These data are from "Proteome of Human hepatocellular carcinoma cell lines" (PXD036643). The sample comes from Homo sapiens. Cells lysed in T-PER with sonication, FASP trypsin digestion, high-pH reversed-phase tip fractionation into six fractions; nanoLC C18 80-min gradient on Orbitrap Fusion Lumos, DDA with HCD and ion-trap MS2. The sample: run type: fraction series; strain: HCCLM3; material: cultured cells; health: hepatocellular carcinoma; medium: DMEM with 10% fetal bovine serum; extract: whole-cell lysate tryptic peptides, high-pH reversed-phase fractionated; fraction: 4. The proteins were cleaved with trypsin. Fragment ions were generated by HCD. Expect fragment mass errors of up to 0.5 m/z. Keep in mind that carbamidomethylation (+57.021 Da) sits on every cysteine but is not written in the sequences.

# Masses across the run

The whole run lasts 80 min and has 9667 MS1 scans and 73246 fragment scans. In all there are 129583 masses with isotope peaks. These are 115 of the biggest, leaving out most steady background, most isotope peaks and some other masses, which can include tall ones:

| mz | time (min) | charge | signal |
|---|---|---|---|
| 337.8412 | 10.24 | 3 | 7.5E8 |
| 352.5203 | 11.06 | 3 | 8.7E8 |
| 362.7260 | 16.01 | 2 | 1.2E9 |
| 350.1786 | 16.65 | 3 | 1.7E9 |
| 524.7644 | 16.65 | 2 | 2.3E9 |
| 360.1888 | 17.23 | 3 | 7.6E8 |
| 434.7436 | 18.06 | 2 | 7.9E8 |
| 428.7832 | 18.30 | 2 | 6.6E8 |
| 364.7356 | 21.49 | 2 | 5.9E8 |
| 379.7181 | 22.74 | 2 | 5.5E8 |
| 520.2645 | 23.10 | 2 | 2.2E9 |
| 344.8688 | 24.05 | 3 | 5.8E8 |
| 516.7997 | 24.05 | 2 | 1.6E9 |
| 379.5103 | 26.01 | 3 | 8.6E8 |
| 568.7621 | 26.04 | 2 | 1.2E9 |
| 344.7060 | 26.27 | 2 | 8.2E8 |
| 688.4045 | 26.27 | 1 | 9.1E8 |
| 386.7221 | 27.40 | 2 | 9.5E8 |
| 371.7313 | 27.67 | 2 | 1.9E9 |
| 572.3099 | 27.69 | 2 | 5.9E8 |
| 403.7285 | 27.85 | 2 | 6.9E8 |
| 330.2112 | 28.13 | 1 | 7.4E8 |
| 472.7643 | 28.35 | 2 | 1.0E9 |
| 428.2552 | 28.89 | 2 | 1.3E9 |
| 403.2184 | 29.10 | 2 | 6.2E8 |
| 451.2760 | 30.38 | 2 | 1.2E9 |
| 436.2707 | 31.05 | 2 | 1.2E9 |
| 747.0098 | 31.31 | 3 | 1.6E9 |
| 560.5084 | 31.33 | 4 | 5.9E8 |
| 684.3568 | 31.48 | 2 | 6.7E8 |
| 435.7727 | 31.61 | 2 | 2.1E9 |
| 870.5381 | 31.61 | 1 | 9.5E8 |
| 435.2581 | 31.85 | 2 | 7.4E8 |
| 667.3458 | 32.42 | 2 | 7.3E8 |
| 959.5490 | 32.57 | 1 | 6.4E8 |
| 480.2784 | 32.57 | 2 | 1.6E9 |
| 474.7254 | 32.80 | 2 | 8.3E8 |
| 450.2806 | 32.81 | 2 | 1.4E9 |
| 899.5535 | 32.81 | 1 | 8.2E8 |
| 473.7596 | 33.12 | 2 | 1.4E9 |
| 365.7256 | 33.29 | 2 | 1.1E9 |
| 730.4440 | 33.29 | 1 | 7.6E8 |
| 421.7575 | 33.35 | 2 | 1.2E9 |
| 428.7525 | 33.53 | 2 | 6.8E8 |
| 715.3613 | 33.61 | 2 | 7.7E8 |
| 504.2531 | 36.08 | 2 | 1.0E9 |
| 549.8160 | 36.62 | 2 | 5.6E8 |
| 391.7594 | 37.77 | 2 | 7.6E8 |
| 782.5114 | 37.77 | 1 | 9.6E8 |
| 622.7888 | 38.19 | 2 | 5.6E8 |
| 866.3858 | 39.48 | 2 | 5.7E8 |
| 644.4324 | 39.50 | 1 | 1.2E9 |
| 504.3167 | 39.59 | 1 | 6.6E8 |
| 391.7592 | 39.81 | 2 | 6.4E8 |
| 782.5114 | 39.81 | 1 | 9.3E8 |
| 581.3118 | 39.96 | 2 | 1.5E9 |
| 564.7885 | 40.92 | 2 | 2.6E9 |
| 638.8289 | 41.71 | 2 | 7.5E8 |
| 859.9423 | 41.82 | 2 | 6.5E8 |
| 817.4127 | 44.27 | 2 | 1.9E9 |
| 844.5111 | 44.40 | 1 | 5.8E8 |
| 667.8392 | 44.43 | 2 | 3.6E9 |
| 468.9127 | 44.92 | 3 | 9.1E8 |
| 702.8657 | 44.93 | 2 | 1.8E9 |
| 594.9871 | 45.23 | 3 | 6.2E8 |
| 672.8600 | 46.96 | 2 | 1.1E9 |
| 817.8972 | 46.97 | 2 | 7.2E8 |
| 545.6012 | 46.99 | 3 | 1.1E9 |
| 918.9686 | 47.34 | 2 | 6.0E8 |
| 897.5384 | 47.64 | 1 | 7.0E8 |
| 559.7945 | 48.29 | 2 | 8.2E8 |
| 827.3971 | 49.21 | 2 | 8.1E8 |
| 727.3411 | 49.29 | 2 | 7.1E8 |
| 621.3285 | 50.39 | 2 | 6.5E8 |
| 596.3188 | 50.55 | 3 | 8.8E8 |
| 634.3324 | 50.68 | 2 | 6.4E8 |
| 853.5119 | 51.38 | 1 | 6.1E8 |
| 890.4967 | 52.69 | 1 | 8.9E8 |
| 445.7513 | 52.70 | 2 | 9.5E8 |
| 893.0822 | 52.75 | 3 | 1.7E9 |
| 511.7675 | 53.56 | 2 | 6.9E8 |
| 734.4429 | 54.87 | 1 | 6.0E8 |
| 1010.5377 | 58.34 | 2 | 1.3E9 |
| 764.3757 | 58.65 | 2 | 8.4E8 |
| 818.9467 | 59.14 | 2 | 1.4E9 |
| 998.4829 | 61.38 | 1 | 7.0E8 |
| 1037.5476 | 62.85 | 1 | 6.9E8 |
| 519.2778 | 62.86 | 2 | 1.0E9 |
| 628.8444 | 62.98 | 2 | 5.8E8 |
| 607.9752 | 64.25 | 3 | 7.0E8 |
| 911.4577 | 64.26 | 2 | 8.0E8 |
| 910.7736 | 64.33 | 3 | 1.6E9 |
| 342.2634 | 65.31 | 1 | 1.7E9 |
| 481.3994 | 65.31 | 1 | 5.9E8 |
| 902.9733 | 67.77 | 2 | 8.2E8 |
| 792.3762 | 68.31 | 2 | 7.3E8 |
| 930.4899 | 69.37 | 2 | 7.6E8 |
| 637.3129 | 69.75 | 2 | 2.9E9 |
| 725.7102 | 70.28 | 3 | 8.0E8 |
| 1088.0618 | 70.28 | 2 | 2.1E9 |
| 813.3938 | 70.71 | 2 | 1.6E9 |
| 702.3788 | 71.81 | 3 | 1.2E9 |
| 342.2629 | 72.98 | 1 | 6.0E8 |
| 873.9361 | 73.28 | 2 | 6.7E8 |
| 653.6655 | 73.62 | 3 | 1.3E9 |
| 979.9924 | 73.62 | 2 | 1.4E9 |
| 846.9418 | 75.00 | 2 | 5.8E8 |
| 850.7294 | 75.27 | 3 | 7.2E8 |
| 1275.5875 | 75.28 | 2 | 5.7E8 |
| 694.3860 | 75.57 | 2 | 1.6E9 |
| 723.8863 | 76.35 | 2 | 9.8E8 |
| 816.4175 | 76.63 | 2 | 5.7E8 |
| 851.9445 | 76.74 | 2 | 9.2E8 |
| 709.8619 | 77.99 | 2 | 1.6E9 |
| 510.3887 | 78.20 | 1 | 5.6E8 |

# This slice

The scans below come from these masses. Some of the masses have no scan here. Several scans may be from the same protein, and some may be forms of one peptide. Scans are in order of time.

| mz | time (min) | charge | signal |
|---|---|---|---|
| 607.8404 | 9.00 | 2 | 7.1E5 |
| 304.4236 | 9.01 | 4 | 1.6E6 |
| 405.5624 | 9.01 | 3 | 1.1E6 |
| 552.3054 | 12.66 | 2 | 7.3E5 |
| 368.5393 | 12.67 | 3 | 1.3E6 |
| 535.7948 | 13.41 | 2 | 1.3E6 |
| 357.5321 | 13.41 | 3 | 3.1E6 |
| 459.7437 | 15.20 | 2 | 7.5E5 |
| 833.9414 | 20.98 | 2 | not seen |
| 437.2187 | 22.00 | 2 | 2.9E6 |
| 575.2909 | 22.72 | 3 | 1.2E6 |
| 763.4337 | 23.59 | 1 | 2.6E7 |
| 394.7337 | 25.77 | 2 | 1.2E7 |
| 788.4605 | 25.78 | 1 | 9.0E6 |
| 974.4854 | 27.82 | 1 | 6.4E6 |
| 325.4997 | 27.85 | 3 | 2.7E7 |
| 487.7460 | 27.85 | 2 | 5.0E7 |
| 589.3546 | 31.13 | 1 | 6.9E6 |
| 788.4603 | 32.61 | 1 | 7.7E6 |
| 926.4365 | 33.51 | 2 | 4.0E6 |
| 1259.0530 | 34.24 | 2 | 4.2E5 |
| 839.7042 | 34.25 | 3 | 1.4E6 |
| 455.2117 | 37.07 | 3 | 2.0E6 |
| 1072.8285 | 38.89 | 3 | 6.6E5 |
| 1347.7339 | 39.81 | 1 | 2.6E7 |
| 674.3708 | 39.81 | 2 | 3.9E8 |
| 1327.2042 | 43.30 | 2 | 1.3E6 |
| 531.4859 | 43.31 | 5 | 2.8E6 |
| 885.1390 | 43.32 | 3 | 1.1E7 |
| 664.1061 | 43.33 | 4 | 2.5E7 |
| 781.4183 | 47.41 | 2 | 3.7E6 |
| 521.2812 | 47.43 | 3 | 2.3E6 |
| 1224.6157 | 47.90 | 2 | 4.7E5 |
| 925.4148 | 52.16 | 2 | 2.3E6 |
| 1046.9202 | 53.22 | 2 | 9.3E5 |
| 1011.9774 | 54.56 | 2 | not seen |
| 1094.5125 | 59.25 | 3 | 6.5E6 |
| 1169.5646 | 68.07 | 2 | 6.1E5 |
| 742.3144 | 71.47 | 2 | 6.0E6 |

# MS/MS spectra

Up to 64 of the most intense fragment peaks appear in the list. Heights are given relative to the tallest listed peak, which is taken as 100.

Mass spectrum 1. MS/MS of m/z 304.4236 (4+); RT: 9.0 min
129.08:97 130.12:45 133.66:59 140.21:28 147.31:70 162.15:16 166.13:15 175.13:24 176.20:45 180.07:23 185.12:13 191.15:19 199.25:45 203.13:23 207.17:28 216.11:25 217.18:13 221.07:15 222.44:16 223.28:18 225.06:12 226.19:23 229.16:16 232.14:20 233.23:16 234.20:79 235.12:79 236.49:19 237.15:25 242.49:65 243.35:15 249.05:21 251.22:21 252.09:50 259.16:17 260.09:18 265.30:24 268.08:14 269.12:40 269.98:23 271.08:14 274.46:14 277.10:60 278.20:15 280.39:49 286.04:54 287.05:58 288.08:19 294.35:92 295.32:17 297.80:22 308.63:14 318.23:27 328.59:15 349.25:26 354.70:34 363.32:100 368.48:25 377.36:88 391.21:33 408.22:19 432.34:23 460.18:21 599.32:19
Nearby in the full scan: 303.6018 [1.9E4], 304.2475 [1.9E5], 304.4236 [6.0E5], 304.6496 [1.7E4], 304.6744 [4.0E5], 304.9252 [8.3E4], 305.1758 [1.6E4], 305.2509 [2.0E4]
Candidate sequences:
* HRPKPHLDSK | 99%
Source protein: Spermatogenesis-associated protein 20 (SPATA20, Q8TB22)
Annotation:
129.08 y1-H2O
147.31 y1
234.20 y2
252.09 b6³⁺
294.35 b2
349.25 y3
363.32 a3
377.36 b6²⁺
391.21 b3
599.32 y5

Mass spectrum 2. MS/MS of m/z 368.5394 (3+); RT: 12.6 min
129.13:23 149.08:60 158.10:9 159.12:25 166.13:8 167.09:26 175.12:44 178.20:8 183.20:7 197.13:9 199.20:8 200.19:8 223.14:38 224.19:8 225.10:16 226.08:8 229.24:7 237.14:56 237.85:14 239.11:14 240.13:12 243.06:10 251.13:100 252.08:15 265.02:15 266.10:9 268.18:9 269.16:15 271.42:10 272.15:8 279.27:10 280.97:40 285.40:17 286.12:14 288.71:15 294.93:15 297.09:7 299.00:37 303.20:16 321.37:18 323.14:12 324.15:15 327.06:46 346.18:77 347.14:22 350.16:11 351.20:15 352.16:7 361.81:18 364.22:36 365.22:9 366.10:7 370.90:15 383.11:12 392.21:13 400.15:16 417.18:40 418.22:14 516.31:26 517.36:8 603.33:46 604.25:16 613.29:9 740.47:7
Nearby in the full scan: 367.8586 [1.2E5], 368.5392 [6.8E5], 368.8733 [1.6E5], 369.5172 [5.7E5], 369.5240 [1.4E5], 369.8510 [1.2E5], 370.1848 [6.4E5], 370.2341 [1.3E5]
Candidate sequences:
* HLLHSVNQR | 99%
Source protein: Kelch domain-containing protein 2 (KLHDC2, Q9Y2U9)
Annotation:
158.10 y1-NH3
175.12 y1
223.14 a2
251.13 b2 or b4²⁺
294.93 b5²⁺
303.20 y2
346.18 b3-H2O
364.22 b3
365.22 b3 13C
370.90 y6²⁺
400.15 y3-NH3
417.18 y3
418.22 y3 13C
516.31 y4
517.36 y4 13C
603.33 y5
604.25 y5 13C
740.47 y6

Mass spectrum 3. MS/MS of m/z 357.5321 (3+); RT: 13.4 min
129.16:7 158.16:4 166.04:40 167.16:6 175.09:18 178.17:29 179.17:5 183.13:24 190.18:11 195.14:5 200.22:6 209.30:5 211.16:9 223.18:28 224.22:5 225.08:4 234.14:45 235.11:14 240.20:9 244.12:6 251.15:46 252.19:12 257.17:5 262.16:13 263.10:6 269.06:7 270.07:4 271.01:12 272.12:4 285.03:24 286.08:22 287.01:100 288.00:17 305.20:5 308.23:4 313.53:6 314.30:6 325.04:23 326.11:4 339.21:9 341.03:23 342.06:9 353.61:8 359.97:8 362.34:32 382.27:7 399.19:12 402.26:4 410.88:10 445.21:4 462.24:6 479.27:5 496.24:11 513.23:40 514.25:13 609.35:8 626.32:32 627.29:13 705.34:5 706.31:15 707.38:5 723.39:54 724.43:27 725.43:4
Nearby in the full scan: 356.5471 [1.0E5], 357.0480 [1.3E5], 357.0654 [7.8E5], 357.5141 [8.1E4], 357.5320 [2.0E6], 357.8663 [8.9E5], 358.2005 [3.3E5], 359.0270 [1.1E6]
Candidate sequences:
* LHPPLNHSR | 99%
Source protein: Insulin receptor substrate 1 (IRS1, P35568)
Annotation:
175.09 y1
223.18 a2 or b4²⁺
244.12 y2-H2O
251.15 b2
257.17 y4²⁺
262.16 y2
362.34 y6²⁺
399.19 y3
410.88 y7²⁺
445.21 b4
479.27 y8²⁺
496.24 y4-NH3
513.23 y4
514.25 y4 13C
609.35 y5-NH3
626.32 y5
627.29 y5 13C
705.34 y6-H2O
706.31 y6-NH3
707.38 y6-NH3 13C
723.39 y6
724.43 y6 13C

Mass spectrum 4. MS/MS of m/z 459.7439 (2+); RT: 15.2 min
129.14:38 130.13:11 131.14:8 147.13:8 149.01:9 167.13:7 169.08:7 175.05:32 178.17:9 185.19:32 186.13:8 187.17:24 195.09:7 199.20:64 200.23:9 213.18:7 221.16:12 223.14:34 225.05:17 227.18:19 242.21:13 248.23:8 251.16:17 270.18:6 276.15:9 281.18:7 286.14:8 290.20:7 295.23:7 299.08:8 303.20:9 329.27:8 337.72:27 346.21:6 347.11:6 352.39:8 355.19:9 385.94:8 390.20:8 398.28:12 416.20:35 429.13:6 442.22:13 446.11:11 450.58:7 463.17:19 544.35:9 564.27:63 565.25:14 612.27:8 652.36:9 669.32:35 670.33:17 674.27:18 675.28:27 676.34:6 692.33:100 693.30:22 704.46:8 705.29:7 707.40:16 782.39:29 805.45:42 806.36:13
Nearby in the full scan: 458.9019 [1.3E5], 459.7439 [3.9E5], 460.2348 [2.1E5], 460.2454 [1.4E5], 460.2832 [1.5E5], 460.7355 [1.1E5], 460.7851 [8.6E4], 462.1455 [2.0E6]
Candidate sequences:
* ILQTCQR | 99%
Source protein: BLOC-3 complex member HPS4 (HPS4, Q9NQG7)
Annotation:
175.05 y1
199.20 a2
227.18 b2
286.14 y2-NH3
303.20 y2
355.19 b3
463.17 y3
564.27 y4
565.25 y4 13C
674.27 y5-H2O
675.28 y5-NH3
676.34 y5-NH3 13C
692.33 y5
693.30 y5 13C
805.45 y6
806.36 y6 13C

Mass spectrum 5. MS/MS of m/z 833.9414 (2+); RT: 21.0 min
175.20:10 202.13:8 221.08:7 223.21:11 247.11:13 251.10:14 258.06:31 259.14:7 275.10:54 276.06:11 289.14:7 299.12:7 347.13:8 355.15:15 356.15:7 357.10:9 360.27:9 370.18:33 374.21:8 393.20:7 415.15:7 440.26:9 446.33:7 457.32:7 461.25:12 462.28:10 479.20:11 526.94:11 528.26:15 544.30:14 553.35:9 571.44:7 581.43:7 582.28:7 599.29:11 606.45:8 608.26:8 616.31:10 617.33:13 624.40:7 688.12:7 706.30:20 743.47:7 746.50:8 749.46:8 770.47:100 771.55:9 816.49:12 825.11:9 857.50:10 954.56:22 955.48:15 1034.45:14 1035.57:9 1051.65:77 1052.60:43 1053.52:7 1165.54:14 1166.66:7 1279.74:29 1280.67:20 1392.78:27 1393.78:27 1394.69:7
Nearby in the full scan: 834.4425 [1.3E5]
Candidate sequences:
* HHLNNPPPSQVGLTR | 99%
Source protein: Insulin receptor substrate 1 (IRS1, P35568)
Annotation:
175.20 y1
247.11 a2
275.10 b2
360.27 a3
370.18 b3-H2O
446.33 y4
528.26 y5-NH3
599.29 b5-NH3
616.31 b5
743.47 y7-NH3
825.11 precursor-H2O²⁺
857.50 y8
954.56 y9
955.48 y9 13C
1051.65 y10
1052.60 y10 13C
1165.54 y11
1166.66 y11 13C
1279.74 y12
1280.67 y12 13C
1392.78 y13
1393.78 y13 13C

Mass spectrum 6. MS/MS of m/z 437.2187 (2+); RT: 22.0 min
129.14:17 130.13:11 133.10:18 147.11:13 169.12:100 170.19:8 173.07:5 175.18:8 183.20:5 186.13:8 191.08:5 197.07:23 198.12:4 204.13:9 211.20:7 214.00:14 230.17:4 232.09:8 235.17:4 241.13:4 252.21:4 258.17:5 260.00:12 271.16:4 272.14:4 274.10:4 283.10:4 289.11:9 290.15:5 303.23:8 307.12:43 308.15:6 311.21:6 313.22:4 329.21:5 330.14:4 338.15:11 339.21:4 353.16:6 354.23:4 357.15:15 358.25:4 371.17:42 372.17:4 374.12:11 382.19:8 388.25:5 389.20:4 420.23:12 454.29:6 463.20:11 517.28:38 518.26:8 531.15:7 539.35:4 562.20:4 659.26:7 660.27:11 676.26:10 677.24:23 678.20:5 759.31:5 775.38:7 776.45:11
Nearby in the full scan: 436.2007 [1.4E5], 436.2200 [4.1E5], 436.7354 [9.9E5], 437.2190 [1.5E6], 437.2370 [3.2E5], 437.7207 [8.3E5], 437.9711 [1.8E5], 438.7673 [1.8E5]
Candidate sequences:
* PVCPLCK | 99%
Source protein: Tripartite motif-containing protein 26 (TRIM26, Q12899)
Annotation:
129.14 y1-H2O
147.11 y1
169.12 a2
197.07 b2
289.11 y2-H2O
307.12 y2
329.21 a3
357.15 b3
358.25 b3 13C
420.23 y3
454.29 b4
517.28 y4
518.26 y4 13C
659.26 y5-H2O
660.27 y5-NH3
677.24 y5
678.20 y5 13C
759.31 y6-NH3
776.45 y6

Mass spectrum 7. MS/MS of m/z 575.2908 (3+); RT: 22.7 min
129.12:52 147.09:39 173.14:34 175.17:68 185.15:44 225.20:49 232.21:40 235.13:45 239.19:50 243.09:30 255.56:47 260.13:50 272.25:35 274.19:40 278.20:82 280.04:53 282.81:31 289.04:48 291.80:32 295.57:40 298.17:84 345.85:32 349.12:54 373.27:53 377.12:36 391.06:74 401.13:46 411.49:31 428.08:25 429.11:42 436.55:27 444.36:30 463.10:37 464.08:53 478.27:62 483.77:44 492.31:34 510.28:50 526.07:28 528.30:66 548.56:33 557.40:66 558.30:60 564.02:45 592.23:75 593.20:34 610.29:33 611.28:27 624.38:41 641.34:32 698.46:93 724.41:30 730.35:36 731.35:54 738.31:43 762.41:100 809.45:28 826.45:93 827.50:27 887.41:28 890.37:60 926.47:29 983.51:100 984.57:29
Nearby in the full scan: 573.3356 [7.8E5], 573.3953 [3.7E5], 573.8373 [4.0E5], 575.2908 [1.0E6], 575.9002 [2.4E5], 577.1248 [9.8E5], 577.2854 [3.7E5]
Candidate sequences:
* QQHSFIGSTNNHVVR | 99%
Source protein: Plakophilin-4 (PKP4, Q99569)
Annotation:
175.17 y1
274.19 y2
373.27 y3
444.36 y12³⁺
464.08 y8²⁺
492.31 y9²⁺ or y4-H2O
510.28 y4
624.38 y5
738.31 y6
926.47 y8
983.51 y9
984.57 y9 13C

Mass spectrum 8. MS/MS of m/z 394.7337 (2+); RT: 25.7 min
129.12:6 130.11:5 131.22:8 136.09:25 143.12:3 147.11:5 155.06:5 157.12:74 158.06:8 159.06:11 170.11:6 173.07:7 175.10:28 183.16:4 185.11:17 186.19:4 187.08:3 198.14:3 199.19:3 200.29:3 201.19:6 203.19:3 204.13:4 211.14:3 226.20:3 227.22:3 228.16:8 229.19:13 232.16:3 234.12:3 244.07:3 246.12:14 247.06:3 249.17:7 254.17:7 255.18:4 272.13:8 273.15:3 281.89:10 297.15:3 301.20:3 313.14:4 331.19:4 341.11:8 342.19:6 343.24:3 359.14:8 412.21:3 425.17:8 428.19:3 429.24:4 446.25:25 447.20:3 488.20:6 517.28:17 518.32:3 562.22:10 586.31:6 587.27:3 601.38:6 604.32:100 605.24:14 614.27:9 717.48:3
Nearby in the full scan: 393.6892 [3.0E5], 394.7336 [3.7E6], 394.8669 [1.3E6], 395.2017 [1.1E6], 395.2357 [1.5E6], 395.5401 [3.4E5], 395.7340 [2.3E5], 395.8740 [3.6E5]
Candidate sequences:
* ALSASLAR | 99%
Source protein: Pescadillo homolog (PES1, O00541)
Annotation:
157.12 a2
175.10 y1
185.11 b2
228.16 y2-H2O
229.19 y2-NH3
244.07 a3
246.12 y2
254.17 b3-H2O
272.13 b3
341.11 y3-H2O
412.21 b5-H2O
428.19 y4-H2O
429.24 y4-NH3
446.25 y4
447.20 y4 13C
517.28 y5
518.32 y5 13C
604.32 y6
605.24 y6 13C
614.27 b7
717.48 y7

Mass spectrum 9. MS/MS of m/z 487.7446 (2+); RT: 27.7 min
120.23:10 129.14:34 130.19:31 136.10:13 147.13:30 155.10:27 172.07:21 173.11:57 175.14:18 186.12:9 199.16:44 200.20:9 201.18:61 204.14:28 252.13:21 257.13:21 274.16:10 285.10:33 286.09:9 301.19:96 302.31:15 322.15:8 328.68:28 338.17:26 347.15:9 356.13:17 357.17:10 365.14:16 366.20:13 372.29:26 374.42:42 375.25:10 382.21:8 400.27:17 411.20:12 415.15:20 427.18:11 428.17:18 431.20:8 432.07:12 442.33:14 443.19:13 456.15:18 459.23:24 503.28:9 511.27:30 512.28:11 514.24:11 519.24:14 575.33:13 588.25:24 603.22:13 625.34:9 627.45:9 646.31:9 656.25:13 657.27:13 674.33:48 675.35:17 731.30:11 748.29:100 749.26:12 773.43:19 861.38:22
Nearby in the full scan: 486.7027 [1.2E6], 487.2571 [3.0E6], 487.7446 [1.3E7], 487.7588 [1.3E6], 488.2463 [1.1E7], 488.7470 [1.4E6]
Candidate sequences:
* GNFHFAPGK | 99%
Source protein: Endoplasmic reticulum-Golgi intermediate compartment protein 3 (ERGIC3, Q9Y282)
Annotation:
120.23 imm(F)
129.14 y1-H2O
147.13 y1
155.10 b2-NH3
172.07 b2
186.12 y2-H2O
204.14 y2
301.19 y3
328.68 y6²⁺ or b6-H2O²⁺
372.29 y4
456.15 b4
459.23 y8²⁺
519.24 y5
603.22 b5
656.25 y6 or b6-H2O
657.27 b6-NH3
674.33 b6
675.35 b6 13C

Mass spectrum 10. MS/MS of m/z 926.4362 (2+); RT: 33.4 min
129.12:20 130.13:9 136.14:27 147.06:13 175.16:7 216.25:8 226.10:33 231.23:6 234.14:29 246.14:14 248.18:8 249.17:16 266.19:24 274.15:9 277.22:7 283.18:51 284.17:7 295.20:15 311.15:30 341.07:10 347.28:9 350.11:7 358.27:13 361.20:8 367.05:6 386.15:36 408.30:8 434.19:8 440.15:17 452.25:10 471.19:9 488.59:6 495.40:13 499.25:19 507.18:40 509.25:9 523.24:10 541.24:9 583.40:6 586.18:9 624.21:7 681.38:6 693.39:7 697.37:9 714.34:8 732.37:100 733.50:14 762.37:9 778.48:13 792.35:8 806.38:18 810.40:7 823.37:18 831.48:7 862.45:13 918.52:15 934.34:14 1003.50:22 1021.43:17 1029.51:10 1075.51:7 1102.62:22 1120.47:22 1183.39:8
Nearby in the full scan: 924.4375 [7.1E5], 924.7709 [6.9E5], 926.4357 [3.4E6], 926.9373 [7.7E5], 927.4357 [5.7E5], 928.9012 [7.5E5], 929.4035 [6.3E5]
Candidate sequences:
* YFETQHQSVPQCLSK | 99%
Source protein: Vezatin (VEZT, Q9HBM0)
Annotation:
129.12 y1-H2O
147.06 y1
216.25 y2-H2O
234.14 y2
283.18 a2
311.15 b2
347.28 y3
440.15 b3
507.18 y4
523.24 b4-H2O
541.24 b4
583.40 y10-H2O²⁺
714.34 y6-H2O
732.37 y6
733.50 y6 13C
806.38 b6
831.48 y7
918.52 y8
934.34 b7
1003.50 b8-H2O
1021.43 b8
1029.51 y9-NH3
1120.47 b9

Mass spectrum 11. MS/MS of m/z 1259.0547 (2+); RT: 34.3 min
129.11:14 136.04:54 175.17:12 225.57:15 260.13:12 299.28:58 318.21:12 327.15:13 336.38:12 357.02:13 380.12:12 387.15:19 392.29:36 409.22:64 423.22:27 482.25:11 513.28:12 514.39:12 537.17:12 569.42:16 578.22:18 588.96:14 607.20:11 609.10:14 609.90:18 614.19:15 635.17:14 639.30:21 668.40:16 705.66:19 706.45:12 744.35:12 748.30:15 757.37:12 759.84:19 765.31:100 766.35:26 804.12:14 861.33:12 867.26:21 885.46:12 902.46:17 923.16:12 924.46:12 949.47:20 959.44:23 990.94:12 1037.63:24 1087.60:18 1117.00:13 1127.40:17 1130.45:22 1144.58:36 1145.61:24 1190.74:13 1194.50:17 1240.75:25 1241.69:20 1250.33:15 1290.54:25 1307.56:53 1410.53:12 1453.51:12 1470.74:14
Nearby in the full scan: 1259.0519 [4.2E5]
Candidate sequences:
* YYDGDVGNYYYGQGHPMKPHR | 99%
Source protein: Histone deacetylase 1 (HDAC1, Q13547)
Annotation:
175.17 y1
299.28 a2
327.15 b2
409.22 y3
537.17 y4
614.19 b5
668.40 y5
765.31 y6
766.35 y6 13C
867.26 b8-NH3
885.46 y7-NH3
902.46 y7
959.44 y8
990.94 b17²⁺
1087.60 y9
1144.58 y10
1145.61 y10 13C
1290.54 y11-NH3
1307.56 y11
1470.74 y12

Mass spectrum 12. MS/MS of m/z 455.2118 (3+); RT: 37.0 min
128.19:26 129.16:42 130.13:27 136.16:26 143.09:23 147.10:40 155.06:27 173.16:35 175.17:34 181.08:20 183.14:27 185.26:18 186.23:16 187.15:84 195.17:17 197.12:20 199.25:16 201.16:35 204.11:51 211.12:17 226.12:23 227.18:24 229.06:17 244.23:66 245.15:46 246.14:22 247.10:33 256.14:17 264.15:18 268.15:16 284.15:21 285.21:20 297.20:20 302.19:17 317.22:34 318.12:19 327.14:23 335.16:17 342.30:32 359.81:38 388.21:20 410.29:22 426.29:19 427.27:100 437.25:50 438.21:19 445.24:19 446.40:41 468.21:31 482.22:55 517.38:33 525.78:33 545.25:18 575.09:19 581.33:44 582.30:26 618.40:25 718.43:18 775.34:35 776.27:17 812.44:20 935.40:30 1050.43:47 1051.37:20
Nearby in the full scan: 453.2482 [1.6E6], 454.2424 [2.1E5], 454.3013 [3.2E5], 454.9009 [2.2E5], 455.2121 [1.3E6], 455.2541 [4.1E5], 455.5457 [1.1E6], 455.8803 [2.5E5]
Candidate sequences:
* VTIDCGHVFCR | 99%
Source protein: Tripartite motif-containing protein 26 (TRIM26, Q12899)
Annotation:
173.16 a2
175.17 y1
183.14 b2-H2O
201.16 b2
317.22 y2-H2O
335.16 y2
359.81 y5²⁺
388.21 y6²⁺
468.21 y7²⁺
482.22 y3
525.78 y8²⁺
581.33 y4
718.43 y5
775.34 y6
776.27 y6 13C
935.40 y7
1050.43 y8
1051.37 y8 13C

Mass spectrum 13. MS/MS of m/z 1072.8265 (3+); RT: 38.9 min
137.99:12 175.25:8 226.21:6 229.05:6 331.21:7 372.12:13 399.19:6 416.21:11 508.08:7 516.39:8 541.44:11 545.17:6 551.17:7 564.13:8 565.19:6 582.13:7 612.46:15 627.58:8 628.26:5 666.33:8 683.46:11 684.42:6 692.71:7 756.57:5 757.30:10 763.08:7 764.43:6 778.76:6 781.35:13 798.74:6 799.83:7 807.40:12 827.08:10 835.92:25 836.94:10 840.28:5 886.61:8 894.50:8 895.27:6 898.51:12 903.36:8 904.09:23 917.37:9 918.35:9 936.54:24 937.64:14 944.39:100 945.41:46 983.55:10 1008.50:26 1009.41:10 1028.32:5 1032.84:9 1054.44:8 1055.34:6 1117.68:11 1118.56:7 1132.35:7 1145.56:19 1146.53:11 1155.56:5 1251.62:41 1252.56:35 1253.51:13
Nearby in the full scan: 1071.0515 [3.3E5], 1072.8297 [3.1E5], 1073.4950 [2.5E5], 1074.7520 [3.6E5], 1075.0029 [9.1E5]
Candidate sequences:
* GGHHRPDSSTLHTDDGYMPMSPGVAPVPSGR via the M+1 peak | 90%
Source protein: Insulin receptor substrate 1 (IRS1, P35568)
Annotation:
175.25 y1
372.12 b4-NH3
399.19 y4-NH3
416.21 y4
545.17 b5
612.46 y6
666.33 y7-NH3
683.46 y7
684.42 y7 13C
757.30 b7
807.40 b15²⁺
827.08 b16-H2O²⁺
835.92 b16²⁺
917.37 b17²⁺ or y18²⁺
936.54 y10
937.64 y10 13C
1145.56 b11
1146.53 b11 13C
1251.62 y13
1252.56 y13 13C

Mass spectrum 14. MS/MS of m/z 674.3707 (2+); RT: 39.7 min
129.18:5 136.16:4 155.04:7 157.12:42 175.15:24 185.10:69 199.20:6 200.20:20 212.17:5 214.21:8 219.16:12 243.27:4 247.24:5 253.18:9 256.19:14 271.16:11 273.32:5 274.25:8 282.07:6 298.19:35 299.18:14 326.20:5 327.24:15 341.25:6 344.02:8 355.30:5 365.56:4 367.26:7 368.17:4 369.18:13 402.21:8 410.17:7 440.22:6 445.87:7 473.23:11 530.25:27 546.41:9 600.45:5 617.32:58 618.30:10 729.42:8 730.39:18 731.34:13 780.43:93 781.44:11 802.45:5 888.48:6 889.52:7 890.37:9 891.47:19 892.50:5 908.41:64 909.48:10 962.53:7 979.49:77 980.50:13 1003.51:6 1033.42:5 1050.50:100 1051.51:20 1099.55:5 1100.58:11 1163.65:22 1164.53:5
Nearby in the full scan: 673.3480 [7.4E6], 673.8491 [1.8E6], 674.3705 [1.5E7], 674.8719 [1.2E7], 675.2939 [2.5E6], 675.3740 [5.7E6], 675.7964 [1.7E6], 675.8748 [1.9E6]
Candidate sequences:
* ALIAAQYSGAQVR | 99%
Source protein: Elongation factor 1-gamma (EEF1G, P26641)
Annotation:
136.16 imm(Y)
157.12 a2
175.15 y1
185.10 b2
256.19 y2-H2O
274.25 y2
298.19 b3
341.25 a4
369.18 b4
402.21 y3
440.22 b5
473.23 y4
530.25 y5
617.32 y6
618.30 y6 13C
780.43 y7
781.44 y7 13C
890.37 y8-H2O
891.47 y8-NH3
892.50 y8-NH3 13C
908.41 y8
909.48 y8 13C
962.53 y9-NH3
979.49 y9
980.50 y9 13C
1033.42 y10-NH3
1050.50 y10
1051.51 y10 13C
1163.65 y11
1164.53 y11 13C

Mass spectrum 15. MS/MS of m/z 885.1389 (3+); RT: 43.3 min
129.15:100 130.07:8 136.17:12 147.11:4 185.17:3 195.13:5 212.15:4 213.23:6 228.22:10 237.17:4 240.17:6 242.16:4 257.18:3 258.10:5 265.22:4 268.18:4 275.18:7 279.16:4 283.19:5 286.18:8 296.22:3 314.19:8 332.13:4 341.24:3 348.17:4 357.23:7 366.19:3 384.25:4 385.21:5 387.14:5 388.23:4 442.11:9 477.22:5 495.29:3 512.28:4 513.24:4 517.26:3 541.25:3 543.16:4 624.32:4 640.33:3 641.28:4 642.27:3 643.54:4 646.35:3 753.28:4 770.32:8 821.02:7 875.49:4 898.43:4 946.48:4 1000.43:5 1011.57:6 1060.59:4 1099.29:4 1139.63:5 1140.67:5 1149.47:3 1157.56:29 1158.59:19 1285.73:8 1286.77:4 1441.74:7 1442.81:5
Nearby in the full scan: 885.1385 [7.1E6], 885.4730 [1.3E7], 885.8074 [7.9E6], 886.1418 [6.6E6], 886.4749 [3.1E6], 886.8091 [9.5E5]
Candidate sequences:
* VKETTYYDVLGVKPNATQEELKK | 99%
Source protein: DnaJ homolog subfamily A member 1 (DNAJA1, P31689)
Annotation:
129.15 y1-H2O
136.17 imm(Y)
147.11 y1
228.22 b2
257.18 y2-H2O
275.18 y2
357.23 b3
517.26 y4
541.25 b5-H2O
643.54 y11²⁺
646.35 y5
875.49 y7
946.48 y8
1000.43 b8
1060.59 y9
1139.63 y10-H2O
1157.56 y10
1158.59 y10 13C
1285.73 y11
1286.77 y11 13C
1441.74 y13
1442.81 y13 13C

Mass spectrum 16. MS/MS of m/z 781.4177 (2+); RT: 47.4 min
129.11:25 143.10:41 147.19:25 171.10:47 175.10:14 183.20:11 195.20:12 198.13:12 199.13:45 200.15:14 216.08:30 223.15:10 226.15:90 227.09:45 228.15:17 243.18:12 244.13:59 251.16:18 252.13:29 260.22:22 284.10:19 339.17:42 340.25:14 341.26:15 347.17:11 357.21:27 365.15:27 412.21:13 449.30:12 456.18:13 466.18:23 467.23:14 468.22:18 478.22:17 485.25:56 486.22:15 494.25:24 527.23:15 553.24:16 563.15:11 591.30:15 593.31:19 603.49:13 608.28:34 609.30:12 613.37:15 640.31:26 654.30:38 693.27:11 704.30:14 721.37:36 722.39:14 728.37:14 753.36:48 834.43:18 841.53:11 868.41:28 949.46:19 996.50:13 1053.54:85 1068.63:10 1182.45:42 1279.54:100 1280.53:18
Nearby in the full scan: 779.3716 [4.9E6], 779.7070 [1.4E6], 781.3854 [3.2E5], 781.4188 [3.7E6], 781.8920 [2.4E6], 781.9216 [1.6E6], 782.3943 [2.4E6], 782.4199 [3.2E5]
Candidate sequences:
* NELHNLLDKPQLQ | 99%
Source protein: ADP-ribosylation factor-like protein 8A (ARL8A, Q96BM9) (or a close relative)
Annotation:
129.11 y1-H2O
147.19 y1
216.08 a2
226.15 b2-H2O
243.18 y2-NH3
244.13 b2
260.22 y2
339.17 b3-H2O
357.21 b3
468.22 y4-NH3
485.25 y4
486.22 y4 13C
494.25 b4
591.30 b5-NH3
603.49 y10²⁺
608.28 b5
609.30 b5 13C
613.37 y5
704.30 b6-NH3
721.37 b6
722.39 b6 13C
728.37 y6
834.43 b7
841.53 y7
949.46 b8
1068.63 y9

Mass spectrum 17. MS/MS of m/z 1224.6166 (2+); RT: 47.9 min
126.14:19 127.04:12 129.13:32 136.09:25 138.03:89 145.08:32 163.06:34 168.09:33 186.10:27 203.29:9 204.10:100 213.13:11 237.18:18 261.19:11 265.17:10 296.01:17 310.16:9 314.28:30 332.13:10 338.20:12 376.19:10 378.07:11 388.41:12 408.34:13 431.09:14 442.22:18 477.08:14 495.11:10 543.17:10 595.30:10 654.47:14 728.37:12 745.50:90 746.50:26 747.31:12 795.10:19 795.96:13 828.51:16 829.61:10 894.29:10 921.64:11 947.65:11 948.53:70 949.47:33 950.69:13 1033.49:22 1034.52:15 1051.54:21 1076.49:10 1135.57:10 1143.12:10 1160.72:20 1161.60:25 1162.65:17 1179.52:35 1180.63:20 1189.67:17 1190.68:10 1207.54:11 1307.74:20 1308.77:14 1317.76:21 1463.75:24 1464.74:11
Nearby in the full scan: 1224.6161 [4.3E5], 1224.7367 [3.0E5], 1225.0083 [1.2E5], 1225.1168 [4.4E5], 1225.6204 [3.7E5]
Candidate sequences:
* ETTYYDVLGVKPNATQEELKK and a sodium ion in place of a proton (+21.982 Da), position not fixed by the fragments | 40%
Source protein: DnaJ homolog subfamily A member 1 (DNAJA1, P31689), if the peptide is right
Annotation:
129.13 y1-H2O
136.09 imm(Y)
213.13 b2-H2O
314.28 b3-H2O
332.13 b3
388.41 y3
477.08 b4-H2O
495.11 b4
654.47 y11²⁺
1161.60 y10-H2O
1162.65 y10-H2O 13C
1179.52 y10
1180.63 y10 13C
1307.74 y11
1308.77 y11 13C
1463.75 y13
1464.74 y13 13C

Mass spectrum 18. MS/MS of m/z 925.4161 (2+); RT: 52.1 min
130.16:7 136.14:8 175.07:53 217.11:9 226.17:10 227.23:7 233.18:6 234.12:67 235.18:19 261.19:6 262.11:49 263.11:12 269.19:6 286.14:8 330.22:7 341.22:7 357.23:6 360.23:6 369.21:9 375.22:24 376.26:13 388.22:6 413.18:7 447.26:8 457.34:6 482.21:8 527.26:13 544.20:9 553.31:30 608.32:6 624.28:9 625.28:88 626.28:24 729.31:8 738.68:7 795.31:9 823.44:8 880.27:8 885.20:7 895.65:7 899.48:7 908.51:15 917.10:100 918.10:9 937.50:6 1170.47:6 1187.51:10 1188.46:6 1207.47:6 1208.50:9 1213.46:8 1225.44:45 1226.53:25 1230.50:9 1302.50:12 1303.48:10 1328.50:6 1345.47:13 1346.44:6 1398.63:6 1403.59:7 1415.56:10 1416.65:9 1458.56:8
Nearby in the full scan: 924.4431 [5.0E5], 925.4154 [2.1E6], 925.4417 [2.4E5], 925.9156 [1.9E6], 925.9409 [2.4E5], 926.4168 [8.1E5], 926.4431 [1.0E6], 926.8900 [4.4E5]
Candidate sequences:
* NFILDQCNVYNSGQR, carrying a sodium ion in place of a proton (+21.982 Da) at an undetermined site | 90%
Source protein: Heterogeneous nuclear ribonucleoprotein U-like protein 2 (HNRNPUL2, Q1KMD3)
Annotation:
136.14 imm(Y)
175.07 y1
234.12 a2
262.11 b2
286.14 y2-NH3
357.23 b3-H2O
360.23 y3
375.22 b3
447.26 y4
544.20 y5-NH3
608.32 b5-NH3
625.28 b5
626.28 b5 13C
729.31 y12-H2O²⁺
795.31 y13²⁺
823.44 y7
937.50 y8
1207.47 y10-H2O
1208.50 y10-NH3
1225.44 y10
1226.53 y10 13C
1345.47 y11-NH3
1346.44 y11-NH3 13C
1403.59 b11
1458.56 y12-NH3

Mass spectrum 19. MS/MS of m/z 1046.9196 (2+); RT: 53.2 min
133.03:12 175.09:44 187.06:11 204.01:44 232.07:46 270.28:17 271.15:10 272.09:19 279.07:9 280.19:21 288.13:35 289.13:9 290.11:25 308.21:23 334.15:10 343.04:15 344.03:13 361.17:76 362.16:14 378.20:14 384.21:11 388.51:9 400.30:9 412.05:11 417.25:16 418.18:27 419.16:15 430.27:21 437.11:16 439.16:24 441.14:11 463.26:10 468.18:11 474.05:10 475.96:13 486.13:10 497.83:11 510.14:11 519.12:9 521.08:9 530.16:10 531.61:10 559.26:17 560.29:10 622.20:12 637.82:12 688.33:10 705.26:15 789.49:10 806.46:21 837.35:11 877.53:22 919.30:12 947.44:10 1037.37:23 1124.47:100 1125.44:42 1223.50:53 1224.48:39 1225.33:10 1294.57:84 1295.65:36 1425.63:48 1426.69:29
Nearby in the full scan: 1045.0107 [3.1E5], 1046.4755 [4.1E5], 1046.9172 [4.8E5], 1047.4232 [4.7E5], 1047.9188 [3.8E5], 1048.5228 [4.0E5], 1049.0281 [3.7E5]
Candidate sequences:
* CAECFMAVSCATCQEIR | 99%
Source protein: Serine/threonine-protein phosphatase 4 regulatory subunit 1 (PPP4R1, Q8TF05)
Annotation:
133.03 a1
175.09 y1
204.01 a2
232.07 b2
270.28 y2-H2O
288.13 y2
343.04 b3-H2O
361.17 b3
362.16 b3 13C
417.25 y3
519.12 y8²⁺
521.08 b4
688.33 y5-NH3
705.26 y5
806.46 y6
877.53 y7
1037.37 y8
1124.47 y9
1125.44 y9 13C
1223.50 y10
1224.48 y10 13C
1294.57 y11
1295.65 y11 13C
1425.63 y12
1426.69 y12 13C

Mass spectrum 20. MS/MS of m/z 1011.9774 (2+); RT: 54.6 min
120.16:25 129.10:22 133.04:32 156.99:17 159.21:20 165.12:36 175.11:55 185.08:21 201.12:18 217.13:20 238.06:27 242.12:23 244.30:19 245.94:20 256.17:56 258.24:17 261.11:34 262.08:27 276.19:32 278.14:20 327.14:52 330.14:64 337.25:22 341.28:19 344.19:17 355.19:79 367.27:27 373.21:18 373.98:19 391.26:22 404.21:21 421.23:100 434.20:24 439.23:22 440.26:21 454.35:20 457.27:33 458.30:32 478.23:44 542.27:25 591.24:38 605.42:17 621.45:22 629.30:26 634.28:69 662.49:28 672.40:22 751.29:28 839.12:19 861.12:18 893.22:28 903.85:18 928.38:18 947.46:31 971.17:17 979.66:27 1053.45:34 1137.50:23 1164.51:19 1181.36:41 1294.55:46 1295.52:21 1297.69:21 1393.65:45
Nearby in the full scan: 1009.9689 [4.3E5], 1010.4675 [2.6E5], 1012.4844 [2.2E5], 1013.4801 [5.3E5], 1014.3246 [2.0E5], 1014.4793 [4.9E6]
Candidate sequences:
* FQPSAVVLQCGSDSLSGDR | 99%
Source protein: Histone deacetylase 1 (HDAC1, Q13547)
Annotation:
175.11 y1
258.24 b2-H2O
276.19 b2
330.14 y3-NH3
355.19 b3-H2O
373.21 b3
434.20 y4
591.24 y11²⁺
634.28 y6
1053.45 y10
1164.51 y11-NH3
1181.36 y11
1294.55 y12
1295.52 y12 13C
1393.65 y13

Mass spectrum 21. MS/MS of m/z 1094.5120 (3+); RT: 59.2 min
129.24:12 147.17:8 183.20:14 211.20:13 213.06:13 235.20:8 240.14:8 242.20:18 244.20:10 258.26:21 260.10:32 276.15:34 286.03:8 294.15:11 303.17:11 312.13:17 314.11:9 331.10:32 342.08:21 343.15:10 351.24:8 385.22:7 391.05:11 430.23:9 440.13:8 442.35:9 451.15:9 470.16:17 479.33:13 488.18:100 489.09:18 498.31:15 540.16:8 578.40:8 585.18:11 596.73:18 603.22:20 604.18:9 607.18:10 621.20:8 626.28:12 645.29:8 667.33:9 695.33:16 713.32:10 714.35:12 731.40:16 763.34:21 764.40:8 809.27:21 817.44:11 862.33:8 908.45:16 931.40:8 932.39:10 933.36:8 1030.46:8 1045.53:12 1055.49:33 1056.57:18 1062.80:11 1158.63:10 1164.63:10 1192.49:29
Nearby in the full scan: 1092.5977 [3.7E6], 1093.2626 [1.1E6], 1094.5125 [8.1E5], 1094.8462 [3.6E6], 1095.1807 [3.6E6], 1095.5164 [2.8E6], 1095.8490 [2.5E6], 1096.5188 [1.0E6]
Candidate sequences:
* GSDAVGAHNVFHPLTYEGGVDLNSIQDPDEK | 99%
Source protein: Protein FAN (NSMAF, Q92636)
Annotation:
147.17 y1
260.10 b3
276.15 y2
303.17 a4
331.10 b4
391.05 y3
430.23 b5
488.18 y4
489.09 y4 13C
540.16 b7-H2O
596.73 b12²⁺
603.22 y5
604.18 y5 13C
645.29 b13²⁺
667.33 a8
695.33 b8
713.32 y6-H2O
731.40 y6
809.27 b9
908.45 b10
931.40 y8
1045.53 y9 or y19²⁺
1055.49 b11
1056.57 b11 13C
1062.80 b21²⁺
1158.63 y10
1192.49 b12

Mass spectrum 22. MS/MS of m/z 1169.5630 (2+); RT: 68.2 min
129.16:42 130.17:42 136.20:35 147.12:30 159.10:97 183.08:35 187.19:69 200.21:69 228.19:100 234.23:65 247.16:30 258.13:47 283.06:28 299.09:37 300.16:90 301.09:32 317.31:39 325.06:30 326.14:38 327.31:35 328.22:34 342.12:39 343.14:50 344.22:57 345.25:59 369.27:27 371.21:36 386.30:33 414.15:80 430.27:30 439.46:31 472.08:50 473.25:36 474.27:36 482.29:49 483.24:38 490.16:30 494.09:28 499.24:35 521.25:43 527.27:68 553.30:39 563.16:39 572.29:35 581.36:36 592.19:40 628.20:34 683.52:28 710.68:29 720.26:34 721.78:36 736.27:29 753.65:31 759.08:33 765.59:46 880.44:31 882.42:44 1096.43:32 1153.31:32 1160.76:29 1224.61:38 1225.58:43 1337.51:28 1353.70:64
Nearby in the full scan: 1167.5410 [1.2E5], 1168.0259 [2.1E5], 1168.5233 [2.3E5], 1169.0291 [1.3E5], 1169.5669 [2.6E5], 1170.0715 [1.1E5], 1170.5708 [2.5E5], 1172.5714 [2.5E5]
Candidate sequences:
* DALNLAQMQEQTLQLEQQSK with a sodium ion in place of a proton (+21.982 Da) (unlocalised) | 90%
Source protein: ATPase family AAA domain-containing protein 3A (ATAD3A, Q9NVI7) (or a close relative)
Annotation:
147.12 y1
159.10 a2
187.19 b2
234.23 y2
283.06 b3-NH3
300.16 b3
414.15 b4
490.16 y4
527.27 b5
736.27 y6-H2O
882.42 y7
1160.76 precursor-H2O²⁺
1224.61 y10
1353.70 y11

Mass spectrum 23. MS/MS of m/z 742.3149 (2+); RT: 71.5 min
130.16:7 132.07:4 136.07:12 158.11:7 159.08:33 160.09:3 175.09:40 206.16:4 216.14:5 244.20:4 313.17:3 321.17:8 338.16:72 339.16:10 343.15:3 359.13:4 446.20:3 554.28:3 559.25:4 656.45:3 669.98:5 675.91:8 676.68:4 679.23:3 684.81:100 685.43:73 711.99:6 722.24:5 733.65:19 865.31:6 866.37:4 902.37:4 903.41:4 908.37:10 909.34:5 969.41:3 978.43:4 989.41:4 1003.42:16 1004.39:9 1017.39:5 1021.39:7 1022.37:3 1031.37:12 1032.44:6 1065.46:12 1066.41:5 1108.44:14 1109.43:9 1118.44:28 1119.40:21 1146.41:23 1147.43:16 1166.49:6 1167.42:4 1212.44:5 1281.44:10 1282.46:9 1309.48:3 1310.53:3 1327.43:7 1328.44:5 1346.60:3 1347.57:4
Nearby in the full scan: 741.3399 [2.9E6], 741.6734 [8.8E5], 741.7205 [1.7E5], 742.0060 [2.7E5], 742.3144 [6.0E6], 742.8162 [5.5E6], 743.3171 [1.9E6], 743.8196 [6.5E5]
Candidate sequences: unknown

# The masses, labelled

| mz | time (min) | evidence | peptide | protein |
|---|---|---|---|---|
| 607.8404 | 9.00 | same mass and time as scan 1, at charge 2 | HRPKPHLDSK | SPATA20 |
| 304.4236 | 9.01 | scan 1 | HRPKPHLDSK | SPATA20 |
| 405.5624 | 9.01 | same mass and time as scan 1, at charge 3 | HRPKPHLDSK | SPATA20 |
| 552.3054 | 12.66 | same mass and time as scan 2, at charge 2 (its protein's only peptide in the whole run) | HLLHSVNQR | KLHDC2 (rests on one peptide) |
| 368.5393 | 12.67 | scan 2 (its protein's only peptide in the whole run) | HLLHSVNQR | KLHDC2 (rests on one peptide) |
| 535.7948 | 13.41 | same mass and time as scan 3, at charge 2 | LHPPLNHSR | IRS1 |
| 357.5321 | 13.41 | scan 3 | LHPPLNHSR | IRS1 |
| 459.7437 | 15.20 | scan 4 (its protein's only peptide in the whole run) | ILQTCQR | HPS4 (rests on one peptide) |
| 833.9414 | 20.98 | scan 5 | HHLNNPPPSQVGLTR | IRS1 |
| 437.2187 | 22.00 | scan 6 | PVCPLCK | TRIM26 |
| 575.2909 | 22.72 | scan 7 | QQHSFIGSTNNHVVR | PKP4 |
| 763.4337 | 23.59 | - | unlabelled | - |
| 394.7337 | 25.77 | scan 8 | ALSASLAR | PES1 |
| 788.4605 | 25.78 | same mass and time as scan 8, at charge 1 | ALSASLAR | PES1 |
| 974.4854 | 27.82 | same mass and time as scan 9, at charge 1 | GNFHFAPGK | ERGIC3 |
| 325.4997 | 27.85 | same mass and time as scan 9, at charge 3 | GNFHFAPGK | ERGIC3 |
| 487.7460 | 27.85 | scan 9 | GNFHFAPGK | ERGIC3 |
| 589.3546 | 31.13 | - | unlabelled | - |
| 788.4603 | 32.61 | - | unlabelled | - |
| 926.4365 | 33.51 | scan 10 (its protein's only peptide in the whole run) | YFETQHQSVPQCLSK | VEZT (rests on one peptide) |
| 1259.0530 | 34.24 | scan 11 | YYDGDVGNYYYGQGHPMKPHR | HDAC1 |
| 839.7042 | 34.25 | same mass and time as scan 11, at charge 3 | YYDGDVGNYYYGQGHPMKPHR | HDAC1 |
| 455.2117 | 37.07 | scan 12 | VTIDCGHVFCR | TRIM26 |
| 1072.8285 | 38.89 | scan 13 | GGHHRPDSSTLHTDDGYMPMSPGVAPVPSGR via the M+1 peak | IRS1 |
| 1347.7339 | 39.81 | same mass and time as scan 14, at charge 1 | ALIAAQYSGAQVR | EEF1G |
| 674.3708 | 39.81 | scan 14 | ALIAAQYSGAQVR | EEF1G |
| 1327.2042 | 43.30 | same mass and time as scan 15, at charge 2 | VKETTYYDVLGVKPNATQEELKK | DNAJA1 |
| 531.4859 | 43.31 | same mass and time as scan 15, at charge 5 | VKETTYYDVLGVKPNATQEELKK | DNAJA1 |
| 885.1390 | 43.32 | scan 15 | VKETTYYDVLGVKPNATQEELKK | DNAJA1 |
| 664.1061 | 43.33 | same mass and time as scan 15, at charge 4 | VKETTYYDVLGVKPNATQEELKK | DNAJA1 |
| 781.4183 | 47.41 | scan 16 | NELHNLLDKPQLQ | ARL8A (or a close relative) |
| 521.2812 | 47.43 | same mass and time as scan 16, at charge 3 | NELHNLLDKPQLQ | ARL8A (or a close relative) |
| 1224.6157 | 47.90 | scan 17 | ETTYYDVLGVKPNATQEELKK with a sodium ion in place of a proton (+21.982 Da) (unlocalised) (only a guess) | DNAJA1, if the peptide is right |
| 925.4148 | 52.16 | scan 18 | NFILDQCNVYNSGQR, carrying a sodium ion in place of a proton (+21.982 Da) at an undetermined site | HNRNPUL2 |
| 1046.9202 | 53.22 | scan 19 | CAECFMAVSCATCQEIR | PPP4R1 |
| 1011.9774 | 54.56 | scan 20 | FQPSAVVLQCGSDSLSGDR | HDAC1 |
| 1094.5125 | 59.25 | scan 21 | GSDAVGAHNVFHPLTYEGGVDLNSIQDPDEK | NSMAF |
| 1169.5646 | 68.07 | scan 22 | DALNLAQMQEQTLQLEQQSK, carrying a sodium ion in place of a proton (+21.982 Da) at an undetermined site | ATAD3A (or a close relative) |
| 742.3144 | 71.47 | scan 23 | unlabelled | - |

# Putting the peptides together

- Scans 3, 5 and 13: 3 peptides of Insulin receptor substrate 1 (IRS1, P35568). These scans cover residues 287-301, 365-373 and 596-626 of its 1242 residues.
- Scans 6 and 12: 2 peptides of Tripartite motif-containing protein 26 (TRIM26, Q12899). These scans cover residues 27-37 and 51-57 of its 539 residues.
- Scans 11 and 20: 2 peptides of Histone deacetylase 1 (HDAC1, Q13547). These scans cover residues 14-34 and 252-270 of its 482 residues.